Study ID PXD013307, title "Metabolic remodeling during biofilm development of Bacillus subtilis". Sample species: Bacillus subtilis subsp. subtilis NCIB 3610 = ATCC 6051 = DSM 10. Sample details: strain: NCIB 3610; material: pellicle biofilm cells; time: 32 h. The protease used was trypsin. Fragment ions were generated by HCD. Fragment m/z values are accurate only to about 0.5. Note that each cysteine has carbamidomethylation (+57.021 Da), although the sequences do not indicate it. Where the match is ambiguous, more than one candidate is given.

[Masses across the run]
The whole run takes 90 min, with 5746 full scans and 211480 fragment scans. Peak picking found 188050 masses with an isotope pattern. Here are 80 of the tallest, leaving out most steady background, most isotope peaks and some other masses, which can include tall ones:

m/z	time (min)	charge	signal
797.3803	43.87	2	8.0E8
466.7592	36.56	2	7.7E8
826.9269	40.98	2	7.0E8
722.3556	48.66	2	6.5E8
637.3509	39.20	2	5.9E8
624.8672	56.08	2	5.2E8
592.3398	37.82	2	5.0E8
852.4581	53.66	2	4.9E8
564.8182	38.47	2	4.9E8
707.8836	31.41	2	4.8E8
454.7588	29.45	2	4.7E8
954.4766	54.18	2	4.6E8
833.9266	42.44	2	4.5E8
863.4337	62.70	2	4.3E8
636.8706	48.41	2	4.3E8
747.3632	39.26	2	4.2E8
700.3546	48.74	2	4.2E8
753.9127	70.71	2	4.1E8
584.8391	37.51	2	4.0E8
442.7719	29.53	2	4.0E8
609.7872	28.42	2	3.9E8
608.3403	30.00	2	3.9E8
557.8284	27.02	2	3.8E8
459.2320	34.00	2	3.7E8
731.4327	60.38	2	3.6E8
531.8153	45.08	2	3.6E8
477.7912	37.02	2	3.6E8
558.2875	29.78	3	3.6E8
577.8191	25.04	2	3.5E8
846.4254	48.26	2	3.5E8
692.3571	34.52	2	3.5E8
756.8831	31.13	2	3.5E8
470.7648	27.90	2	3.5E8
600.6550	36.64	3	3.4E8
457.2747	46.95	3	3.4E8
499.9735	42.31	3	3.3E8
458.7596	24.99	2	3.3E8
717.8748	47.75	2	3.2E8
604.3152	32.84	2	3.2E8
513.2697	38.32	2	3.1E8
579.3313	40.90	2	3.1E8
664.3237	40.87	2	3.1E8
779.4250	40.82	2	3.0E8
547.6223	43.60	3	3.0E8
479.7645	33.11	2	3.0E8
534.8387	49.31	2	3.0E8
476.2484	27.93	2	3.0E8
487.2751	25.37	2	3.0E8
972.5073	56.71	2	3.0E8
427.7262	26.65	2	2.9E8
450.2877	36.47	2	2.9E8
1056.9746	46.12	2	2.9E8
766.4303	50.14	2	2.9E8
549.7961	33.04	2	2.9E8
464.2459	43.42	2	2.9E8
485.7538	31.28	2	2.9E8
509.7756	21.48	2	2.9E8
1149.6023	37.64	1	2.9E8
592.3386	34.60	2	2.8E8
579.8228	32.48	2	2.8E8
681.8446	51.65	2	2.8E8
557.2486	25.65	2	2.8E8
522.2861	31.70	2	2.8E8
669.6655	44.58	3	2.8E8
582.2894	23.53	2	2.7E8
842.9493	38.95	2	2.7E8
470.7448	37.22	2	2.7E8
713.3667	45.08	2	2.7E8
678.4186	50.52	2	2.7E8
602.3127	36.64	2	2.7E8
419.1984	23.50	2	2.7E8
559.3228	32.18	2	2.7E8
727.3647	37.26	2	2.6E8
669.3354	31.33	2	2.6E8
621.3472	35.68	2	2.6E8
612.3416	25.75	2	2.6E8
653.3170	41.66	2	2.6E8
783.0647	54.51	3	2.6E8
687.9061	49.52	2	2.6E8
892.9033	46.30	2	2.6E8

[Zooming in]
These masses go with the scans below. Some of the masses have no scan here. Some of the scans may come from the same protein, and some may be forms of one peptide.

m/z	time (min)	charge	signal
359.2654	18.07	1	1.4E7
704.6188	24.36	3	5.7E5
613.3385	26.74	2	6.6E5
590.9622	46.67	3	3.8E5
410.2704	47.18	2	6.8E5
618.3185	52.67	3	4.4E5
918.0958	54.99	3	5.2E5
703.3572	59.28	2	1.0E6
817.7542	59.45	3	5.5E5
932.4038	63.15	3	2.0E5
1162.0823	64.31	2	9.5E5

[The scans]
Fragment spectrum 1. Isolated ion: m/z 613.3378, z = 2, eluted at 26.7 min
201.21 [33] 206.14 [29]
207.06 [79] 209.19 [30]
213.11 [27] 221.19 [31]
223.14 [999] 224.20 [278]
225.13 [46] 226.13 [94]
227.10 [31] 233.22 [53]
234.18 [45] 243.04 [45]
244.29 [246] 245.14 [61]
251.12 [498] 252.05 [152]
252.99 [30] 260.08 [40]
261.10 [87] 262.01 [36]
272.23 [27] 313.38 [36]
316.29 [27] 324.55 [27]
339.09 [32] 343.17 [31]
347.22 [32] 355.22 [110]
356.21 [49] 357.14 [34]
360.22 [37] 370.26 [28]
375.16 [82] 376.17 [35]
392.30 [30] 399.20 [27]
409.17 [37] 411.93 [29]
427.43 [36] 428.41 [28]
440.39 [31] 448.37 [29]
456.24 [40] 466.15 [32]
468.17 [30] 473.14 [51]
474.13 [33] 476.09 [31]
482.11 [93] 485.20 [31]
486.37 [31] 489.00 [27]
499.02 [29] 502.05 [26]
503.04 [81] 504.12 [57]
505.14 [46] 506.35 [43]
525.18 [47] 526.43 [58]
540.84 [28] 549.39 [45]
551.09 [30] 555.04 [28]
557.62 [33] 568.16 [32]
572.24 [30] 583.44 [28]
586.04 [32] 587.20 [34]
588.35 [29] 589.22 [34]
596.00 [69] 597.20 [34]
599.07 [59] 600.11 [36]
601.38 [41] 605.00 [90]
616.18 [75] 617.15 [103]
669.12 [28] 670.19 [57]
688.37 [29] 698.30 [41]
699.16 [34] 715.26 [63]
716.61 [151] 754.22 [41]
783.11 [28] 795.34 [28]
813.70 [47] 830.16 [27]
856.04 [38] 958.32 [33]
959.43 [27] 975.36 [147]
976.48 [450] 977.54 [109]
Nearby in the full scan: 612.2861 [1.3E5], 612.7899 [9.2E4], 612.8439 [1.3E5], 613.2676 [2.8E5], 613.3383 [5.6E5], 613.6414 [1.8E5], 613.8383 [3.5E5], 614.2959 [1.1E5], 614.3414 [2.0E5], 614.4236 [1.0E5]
Peak annotations:
- a(2), 223.14
- b(2), 251.12
- y(2), 261.10
- y(3), 360.22
- y(4), 473.14
- y(5), 601.38
- y(6), 715.26
- y(8), 975.36
Likeliest peptide: HIPYNQLVNK
Est. probability: 99%
Not ruled out: none in contention
Source protein: Putative binding protein YtlA (ytlA, C0SP84)

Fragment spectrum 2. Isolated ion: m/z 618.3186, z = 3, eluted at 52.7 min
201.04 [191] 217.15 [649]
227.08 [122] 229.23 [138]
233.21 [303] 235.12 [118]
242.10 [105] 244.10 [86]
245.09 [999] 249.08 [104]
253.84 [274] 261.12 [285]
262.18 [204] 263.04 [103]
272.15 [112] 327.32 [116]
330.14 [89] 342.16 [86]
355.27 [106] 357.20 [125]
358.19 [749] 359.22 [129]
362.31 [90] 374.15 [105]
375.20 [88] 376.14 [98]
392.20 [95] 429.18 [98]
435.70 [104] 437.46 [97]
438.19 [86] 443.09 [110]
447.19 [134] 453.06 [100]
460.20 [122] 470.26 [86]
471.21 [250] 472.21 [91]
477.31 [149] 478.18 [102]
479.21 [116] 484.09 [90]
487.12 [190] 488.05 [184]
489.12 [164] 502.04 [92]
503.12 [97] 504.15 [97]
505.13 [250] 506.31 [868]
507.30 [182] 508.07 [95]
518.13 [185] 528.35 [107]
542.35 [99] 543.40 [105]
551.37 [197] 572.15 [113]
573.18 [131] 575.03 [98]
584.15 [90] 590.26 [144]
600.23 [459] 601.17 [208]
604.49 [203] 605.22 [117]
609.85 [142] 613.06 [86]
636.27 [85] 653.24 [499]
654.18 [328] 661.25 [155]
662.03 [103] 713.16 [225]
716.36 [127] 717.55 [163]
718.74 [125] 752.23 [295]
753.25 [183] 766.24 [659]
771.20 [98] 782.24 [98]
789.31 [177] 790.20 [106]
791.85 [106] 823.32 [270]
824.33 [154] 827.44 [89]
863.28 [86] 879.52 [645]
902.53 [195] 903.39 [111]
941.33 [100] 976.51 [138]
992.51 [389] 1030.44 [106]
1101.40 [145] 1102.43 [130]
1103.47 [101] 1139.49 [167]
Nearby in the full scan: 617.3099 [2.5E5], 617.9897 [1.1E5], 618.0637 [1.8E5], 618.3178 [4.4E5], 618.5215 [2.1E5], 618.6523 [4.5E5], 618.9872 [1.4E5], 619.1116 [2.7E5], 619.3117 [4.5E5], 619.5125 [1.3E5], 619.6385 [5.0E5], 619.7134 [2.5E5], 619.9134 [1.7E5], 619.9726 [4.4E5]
Peak annotations:
- y(4), 506.31
- y(4) isotope, 507.30
- b(10)++, 551.37
- y(10)++, 590.26
- y(5), 653.24
- y(6), 752.23
- y(6) isotope, 753.25
- b(14)++, 766.24
- y(13)++, 782.24
- b(7), 789.31
- b(7) isotope, 790.20
- y(7), 823.32
- y(7) isotope, 824.33
- b(9), 1030.44
- b(10), 1101.40
Likeliest peptide: GTMLRDDLQAVFPSFR
Est. probability: 99%
Not ruled out: none in contention
Source protein: Rhomboid protease GluP (gluP, P54493)

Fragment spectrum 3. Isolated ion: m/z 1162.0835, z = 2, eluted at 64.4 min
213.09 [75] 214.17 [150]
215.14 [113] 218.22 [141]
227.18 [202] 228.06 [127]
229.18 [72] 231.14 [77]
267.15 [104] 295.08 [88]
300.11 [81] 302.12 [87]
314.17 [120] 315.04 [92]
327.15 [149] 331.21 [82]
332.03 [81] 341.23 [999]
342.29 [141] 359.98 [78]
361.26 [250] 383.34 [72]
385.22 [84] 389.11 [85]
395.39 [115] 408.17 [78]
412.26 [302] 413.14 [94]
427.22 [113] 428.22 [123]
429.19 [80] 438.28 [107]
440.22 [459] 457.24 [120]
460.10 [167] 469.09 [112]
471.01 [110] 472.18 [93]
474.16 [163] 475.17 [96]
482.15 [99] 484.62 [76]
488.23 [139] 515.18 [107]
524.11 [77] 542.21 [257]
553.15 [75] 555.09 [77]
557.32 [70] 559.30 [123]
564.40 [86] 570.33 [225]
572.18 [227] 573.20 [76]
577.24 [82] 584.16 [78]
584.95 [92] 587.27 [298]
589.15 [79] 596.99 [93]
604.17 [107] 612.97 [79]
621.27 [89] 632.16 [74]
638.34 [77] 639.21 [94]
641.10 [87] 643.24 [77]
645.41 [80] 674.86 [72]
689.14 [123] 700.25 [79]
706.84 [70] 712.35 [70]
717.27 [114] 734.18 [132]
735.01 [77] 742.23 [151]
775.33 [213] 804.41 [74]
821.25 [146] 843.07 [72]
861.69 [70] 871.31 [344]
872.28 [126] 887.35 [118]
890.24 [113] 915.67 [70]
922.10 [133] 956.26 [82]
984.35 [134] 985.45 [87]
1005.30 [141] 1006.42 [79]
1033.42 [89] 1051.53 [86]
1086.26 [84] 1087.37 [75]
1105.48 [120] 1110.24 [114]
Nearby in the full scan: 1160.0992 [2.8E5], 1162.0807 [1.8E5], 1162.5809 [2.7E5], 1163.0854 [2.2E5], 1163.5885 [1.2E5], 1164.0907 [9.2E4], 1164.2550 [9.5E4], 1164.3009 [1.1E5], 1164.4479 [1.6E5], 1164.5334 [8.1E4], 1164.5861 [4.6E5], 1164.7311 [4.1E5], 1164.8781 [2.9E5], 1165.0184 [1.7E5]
Peak annotations:
- y(2), 218.22
- b(2), 227.18
- y(3)-NH3, 314.17
- y(3), 331.21
- b(3), 341.23
- a(4), 412.26
- b(4), 440.22
- y(4), 460.10
- a(5), 559.30
- b(5)-NH3, 570.33
- y(5)-NH3, 572.18
- y(5)-NH3 isotope, 573.20
- b(5), 587.27
- y(5), 589.15
- b(6)-NH3, 717.27
- b(6), 734.18
- b(6) isotope, 735.01
- y(6), 775.33
- b(7)-NH3, 804.41
- b(7), 821.25
- y(7), 890.24
- y(8), 1005.30
- y(8) isotope, 1006.42
- b(9)-H2O, 1033.42
- b(9), 1051.53
- b(10)-NH3 or y(19)++, 1105.48
Likeliest peptide: LLNVFFSTEAPVDDWEEIAK
Est. probability: 99%
Not ruled out: none in contention
Source protein: Rhomboid protease GluP (gluP, P54493)

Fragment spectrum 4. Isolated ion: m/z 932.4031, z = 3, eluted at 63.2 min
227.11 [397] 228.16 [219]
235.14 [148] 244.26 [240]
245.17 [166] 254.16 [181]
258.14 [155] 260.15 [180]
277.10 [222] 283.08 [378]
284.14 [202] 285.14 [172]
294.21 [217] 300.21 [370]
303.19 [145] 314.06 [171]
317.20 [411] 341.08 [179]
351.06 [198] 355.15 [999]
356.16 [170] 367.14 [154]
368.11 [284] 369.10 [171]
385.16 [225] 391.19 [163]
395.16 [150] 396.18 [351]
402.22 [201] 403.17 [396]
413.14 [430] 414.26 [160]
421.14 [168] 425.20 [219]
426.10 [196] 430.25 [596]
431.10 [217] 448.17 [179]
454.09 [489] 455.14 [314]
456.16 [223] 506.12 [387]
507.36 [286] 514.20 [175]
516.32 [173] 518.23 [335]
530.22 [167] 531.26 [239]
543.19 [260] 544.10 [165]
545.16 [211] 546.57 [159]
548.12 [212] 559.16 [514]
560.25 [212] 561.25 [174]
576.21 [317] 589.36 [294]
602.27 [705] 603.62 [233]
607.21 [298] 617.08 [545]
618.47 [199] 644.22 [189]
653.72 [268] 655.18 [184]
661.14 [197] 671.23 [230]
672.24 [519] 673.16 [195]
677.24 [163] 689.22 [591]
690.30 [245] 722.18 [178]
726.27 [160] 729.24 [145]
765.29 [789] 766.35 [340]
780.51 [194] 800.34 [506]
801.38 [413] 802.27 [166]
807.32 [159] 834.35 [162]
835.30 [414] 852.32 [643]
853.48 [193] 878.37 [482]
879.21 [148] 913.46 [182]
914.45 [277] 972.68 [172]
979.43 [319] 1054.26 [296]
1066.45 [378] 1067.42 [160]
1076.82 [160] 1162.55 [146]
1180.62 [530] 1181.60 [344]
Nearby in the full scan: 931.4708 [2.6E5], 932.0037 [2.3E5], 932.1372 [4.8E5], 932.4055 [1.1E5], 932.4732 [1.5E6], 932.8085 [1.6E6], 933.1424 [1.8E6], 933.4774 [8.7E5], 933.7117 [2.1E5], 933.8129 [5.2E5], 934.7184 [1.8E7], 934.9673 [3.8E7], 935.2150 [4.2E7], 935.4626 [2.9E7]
Peak annotations: nothing assigned
Likeliest peptide: none found

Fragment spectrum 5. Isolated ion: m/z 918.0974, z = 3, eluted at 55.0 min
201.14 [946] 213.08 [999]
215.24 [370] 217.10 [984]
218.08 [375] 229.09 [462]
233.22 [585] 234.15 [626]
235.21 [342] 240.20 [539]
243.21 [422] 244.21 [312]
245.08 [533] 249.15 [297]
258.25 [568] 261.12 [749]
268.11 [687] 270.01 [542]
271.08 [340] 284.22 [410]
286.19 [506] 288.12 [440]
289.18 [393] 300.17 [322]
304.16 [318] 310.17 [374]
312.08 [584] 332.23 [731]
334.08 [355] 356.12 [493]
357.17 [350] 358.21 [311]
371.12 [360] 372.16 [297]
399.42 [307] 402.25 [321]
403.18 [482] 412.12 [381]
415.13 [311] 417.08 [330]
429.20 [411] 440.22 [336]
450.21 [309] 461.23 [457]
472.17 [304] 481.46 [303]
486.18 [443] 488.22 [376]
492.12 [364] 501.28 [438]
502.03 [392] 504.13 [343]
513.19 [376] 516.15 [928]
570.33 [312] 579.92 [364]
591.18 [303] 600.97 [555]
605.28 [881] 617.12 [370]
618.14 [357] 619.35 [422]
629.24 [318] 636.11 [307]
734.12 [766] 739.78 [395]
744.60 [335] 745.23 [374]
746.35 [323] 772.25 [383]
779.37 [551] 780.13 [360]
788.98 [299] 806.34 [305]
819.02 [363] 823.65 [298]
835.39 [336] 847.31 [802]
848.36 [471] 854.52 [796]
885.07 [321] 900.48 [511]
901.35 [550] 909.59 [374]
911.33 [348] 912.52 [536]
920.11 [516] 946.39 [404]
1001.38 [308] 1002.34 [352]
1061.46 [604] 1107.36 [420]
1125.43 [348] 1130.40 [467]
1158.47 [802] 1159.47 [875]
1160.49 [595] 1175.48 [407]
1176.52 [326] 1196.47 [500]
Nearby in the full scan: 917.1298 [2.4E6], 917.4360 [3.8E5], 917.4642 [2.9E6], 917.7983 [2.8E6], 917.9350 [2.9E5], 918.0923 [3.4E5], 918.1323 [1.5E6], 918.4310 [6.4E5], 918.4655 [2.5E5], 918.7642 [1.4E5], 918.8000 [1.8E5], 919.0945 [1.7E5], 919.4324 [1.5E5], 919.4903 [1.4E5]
Peak annotations:
- b(2), 229.09
- y(2), 304.16
- y(3), 417.08
- y(4), 504.13
- b(5), 516.15
- y(5), 605.28
- b(6), 629.24
- y(13)++, 745.23
- b(14)-H2O++, 788.98
- y(7), 847.31
- y(7) isotope, 848.36
- y(8), 946.39
- b(9), 1001.38
- y(9), 1061.46
- y(10), 1158.47
Likeliest peptide: DITDAIKDEFDDTDPDVIETSIER
Est. probability: 99%
Not ruled out: none in contention
Source protein: Putative binding protein YtlA (ytlA, C0SP84)

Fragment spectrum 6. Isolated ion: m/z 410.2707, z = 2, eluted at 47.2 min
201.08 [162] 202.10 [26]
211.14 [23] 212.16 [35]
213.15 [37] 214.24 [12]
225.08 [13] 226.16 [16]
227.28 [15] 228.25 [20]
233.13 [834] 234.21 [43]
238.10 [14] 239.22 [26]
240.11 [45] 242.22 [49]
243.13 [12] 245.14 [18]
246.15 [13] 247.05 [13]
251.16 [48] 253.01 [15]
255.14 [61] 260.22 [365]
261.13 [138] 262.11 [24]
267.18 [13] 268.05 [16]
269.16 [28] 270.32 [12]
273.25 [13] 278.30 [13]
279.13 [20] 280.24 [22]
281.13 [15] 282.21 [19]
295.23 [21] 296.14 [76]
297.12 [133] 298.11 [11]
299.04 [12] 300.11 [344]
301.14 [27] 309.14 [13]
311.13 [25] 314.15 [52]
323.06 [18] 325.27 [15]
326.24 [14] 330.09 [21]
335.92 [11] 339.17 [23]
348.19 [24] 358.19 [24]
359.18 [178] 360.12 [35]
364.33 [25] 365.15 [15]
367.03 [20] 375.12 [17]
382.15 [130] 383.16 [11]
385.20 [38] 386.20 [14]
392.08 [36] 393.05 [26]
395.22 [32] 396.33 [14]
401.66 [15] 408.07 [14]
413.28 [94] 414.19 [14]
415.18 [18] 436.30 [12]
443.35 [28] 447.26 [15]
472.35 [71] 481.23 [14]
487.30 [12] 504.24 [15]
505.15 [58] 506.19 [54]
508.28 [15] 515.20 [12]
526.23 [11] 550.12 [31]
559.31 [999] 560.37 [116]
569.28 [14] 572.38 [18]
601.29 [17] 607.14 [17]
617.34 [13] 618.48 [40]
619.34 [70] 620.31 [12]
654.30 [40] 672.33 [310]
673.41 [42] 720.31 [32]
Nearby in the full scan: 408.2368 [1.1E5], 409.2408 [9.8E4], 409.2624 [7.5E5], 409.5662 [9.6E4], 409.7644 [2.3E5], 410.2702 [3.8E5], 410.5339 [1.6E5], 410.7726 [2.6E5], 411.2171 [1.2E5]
Peak annotations:
- a(2), 233.13
- y(2), 260.22
- b(2), 261.13
- b(3)-H2O, 330.09
- b(3), 348.19
- y(3), 359.18
- y(3) isotope, 360.12
- y(4), 472.35
- y(5), 559.31
- b(5), 560.37
- y(6), 672.33
- b(6), 673.41
Likeliest peptide: FLSLVLK
Est. probability: 95%
Not ruled out: none in contention
Source protein: Rhomboid protease GluP (gluP, P54493)

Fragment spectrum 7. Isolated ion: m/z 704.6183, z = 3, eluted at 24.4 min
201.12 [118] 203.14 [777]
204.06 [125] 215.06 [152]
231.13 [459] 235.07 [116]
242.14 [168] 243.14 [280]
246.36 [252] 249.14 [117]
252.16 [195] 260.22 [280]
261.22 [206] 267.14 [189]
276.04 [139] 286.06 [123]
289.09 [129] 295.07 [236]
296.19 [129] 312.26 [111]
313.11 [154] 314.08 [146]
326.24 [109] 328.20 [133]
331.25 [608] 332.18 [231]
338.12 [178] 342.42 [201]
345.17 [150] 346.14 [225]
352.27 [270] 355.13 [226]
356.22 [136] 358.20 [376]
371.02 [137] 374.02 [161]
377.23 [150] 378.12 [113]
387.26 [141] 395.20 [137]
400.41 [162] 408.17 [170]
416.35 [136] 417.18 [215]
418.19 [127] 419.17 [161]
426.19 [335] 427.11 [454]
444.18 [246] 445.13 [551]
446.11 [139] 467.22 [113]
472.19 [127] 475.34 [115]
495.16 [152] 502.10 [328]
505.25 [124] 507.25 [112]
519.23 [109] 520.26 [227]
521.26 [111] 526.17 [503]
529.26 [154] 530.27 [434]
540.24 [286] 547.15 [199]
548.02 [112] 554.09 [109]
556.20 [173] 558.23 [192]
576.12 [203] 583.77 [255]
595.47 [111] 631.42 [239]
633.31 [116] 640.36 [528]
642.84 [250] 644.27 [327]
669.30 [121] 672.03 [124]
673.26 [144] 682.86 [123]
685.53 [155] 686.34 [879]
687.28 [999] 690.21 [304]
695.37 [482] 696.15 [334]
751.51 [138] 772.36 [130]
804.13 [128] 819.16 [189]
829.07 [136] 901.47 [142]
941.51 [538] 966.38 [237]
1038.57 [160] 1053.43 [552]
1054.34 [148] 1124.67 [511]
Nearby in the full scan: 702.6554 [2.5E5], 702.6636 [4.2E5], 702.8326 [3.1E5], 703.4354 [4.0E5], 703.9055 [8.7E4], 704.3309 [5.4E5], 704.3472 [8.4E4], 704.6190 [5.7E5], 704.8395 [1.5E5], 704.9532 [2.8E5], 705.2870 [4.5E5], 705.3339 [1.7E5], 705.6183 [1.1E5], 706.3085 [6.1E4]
Peak annotations:
- a(2), 203.14
- b(2), 231.13
- b(3), 346.14
- y(3), 377.23
- y(4), 505.25
- b(9)++, 530.27
- y(11)++, 631.42
- y(6), 690.21
- y(14)++ or b(14)++, 804.13
- y(16)++, 941.51
- y(8), 966.38
- y(9), 1053.43
- y(9) isotope, 1054.34
- y(10), 1124.67
Likeliest peptide: TEDCSEEHASFENAQMAR
Est. probability: 99%
Not ruled out: none in contention
Source protein: Rhomboid protease GluP (gluP, P54493)

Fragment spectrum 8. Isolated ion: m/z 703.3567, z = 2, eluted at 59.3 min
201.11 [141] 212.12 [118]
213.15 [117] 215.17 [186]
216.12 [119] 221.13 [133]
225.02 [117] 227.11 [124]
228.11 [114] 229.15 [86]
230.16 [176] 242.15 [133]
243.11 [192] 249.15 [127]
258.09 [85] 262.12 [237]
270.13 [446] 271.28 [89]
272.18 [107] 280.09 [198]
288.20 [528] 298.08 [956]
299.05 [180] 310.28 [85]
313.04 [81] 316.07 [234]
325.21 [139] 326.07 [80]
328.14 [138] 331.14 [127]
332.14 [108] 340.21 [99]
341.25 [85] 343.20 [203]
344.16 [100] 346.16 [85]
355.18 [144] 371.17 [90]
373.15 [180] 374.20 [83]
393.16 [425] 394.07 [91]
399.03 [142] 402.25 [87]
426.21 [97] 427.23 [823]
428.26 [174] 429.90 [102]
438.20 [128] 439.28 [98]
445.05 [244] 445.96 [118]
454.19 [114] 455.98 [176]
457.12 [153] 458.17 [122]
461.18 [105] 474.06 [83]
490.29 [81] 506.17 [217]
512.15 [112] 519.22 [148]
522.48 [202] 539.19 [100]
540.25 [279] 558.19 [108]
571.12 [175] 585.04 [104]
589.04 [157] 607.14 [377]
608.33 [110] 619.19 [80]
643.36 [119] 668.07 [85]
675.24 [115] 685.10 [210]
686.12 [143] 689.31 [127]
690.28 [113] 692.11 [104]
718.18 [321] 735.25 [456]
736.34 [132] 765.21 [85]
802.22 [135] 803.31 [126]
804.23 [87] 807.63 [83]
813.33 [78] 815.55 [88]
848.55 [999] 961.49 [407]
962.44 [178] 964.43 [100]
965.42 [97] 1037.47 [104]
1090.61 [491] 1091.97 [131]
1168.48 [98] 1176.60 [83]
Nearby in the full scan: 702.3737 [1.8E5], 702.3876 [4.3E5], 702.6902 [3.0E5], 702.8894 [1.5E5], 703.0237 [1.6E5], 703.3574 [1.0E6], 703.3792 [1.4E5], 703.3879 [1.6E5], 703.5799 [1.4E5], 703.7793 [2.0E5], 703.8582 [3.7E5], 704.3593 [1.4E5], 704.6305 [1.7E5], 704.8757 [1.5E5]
Peak annotations:
- y(2), 262.12
- a(2), 288.20
- b(2)-H2O, 298.08
- b(2), 316.07
- y(3), 393.16
- y(3) isotope, 394.07
- b(3)-H2O, 427.23
- b(3)-H2O isotope, 428.26
- b(3), 445.05
- y(4), 506.17
- b(4)-H2O, 540.25
- b(4), 558.19
- y(5), 607.14
- y(5) isotope, 608.33
- y(6), 735.25
- y(6) isotope, 736.34
- y(7), 848.55
- y(8), 961.49
- y(8) isotope, 962.44
- y(9), 1090.61
Likeliest peptide: EWELLQTIMDK
Est. probability: 99%
Not ruled out: none in contention
Source protein: Putative binding protein YtlA (ytlA, C0SP84)

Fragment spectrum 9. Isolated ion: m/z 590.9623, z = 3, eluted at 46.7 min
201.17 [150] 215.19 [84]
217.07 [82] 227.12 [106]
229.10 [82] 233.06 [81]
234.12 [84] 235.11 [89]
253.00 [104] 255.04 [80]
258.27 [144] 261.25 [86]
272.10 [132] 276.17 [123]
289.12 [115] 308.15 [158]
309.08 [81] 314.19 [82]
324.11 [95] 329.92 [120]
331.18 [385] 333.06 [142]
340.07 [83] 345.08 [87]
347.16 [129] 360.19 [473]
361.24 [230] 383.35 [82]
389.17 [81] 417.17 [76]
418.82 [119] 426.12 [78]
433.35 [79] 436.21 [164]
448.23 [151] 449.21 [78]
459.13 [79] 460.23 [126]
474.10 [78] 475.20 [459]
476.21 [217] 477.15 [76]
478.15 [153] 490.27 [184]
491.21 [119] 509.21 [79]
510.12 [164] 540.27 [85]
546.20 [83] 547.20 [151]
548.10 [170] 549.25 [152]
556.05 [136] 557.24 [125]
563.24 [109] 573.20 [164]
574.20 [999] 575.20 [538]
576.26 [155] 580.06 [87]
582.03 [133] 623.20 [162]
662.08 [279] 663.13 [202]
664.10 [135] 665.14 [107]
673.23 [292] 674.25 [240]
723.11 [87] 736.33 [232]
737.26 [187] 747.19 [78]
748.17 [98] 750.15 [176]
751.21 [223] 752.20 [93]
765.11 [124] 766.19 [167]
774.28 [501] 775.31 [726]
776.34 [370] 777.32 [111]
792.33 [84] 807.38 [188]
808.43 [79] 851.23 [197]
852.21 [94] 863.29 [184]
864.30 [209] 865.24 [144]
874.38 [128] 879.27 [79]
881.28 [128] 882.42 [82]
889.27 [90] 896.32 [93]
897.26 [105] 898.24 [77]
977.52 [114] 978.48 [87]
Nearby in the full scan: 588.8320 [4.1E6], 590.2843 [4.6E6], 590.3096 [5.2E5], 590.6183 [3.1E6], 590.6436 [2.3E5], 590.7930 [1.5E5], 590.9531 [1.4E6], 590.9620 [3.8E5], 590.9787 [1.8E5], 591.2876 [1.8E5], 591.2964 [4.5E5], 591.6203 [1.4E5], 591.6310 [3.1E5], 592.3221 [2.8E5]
Peak annotations:
- b(2), 253.00
- y(2), 276.17
- b(3), 324.11
- y(3), 347.16
- b(7)-H2O++, 417.17
- b(7)++, 426.12
- y(4), 510.12
- b(5), 574.20
- y(5), 623.20
- y(6), 736.33
- y(7), 807.38
- y(7) isotope, 808.43
- b(7), 851.23
- b(7) isotope, 852.21
Likeliest peptide: DHASYYNLALLYAEK
Est. probability: 99%
Not ruled out: none in contention
Source protein: Rhomboid protease GluP (gluP, P54493)

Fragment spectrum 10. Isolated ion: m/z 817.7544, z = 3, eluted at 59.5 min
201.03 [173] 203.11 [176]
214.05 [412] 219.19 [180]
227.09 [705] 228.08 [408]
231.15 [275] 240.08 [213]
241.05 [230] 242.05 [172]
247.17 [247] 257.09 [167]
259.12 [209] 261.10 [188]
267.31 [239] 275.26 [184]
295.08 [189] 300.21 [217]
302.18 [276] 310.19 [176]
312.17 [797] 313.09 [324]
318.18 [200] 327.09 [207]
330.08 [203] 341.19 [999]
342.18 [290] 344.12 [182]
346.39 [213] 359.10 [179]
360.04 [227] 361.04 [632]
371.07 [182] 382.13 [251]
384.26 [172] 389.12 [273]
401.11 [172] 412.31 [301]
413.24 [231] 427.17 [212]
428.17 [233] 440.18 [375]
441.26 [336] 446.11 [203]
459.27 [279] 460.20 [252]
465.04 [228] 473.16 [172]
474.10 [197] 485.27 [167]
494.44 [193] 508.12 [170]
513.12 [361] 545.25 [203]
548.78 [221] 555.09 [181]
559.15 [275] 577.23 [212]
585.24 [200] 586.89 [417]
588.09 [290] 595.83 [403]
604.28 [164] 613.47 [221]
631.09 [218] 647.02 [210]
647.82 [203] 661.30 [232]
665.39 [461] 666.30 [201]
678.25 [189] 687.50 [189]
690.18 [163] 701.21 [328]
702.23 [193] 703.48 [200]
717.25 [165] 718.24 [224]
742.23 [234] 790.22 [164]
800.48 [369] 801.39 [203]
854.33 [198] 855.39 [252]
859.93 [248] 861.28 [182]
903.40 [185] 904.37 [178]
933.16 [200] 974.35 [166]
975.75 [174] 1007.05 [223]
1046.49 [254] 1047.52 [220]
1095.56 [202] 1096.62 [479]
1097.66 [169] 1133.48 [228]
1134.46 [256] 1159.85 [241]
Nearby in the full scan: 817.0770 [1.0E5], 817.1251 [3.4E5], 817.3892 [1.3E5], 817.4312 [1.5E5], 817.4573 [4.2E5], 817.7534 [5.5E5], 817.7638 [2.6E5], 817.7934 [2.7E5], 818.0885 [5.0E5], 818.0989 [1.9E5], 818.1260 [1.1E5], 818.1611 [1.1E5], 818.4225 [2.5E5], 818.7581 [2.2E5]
Against scan 3, the neutral mass is about 128.09 Da heavier. Shared peaks include that scan's b(2), b(3) and b(4). Moved by the same mass: that scan's y(3) to 459.27 (y(4) here), y(6) to 903.40 (y(7) here), y(8) to 1133.48 (y(9) here).
Peak annotations:
- b(2), 227.09
- y(2)-H2O, 257.09
- y(2), 275.26
- b(3), 341.19
- b(4), 440.18
- y(4), 459.27
- y(11)++, 665.39
- y(12)++, 701.21
- y(6) or b(13)++, 717.25
- y(7), 903.40
- y(16)++, 933.16
- y(9), 1133.48
Likeliest peptide: LLNVFFSTEAPVDDWEEIAKK
Est. probability: 99%
Not ruled out: none in contention
Source protein: Rhomboid protease GluP (gluP, P54493)

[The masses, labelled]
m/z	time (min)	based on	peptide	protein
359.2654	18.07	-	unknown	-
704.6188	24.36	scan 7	TEDCSEEHASFENAQMAR	gluP
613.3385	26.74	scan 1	HIPYNQLVNK	ytlA
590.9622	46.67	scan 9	DHASYYNLALLYAEK	gluP
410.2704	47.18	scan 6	FLSLVLK	gluP
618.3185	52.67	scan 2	GTMLRDDLQAVFPSFR	gluP
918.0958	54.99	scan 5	DITDAIKDEFDDTDPDVIETSIER	ytlA
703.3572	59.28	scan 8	EWELLQTIMDK	ytlA
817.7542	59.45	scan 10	LLNVFFSTEAPVDDWEEIAKK	gluP
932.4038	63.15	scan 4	unknown	-
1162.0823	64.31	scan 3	LLNVFFSTEAPVDDWEEIAK	gluP

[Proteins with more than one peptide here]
- Scans 1, 5 and 8: 3 peptides of Putative binding protein YtlA (ytlA, C0SP84). These scans cover residues 258-281, 298-308 and 315-324 of its 334 residues.
- Scans 2, 3, 6, 7, 9 and 10: 6 peptides of Rhomboid protease GluP (gluP, P54493). These scans cover residues 82-102, 118-151, 154-160 and 457-471 of its 507 residues.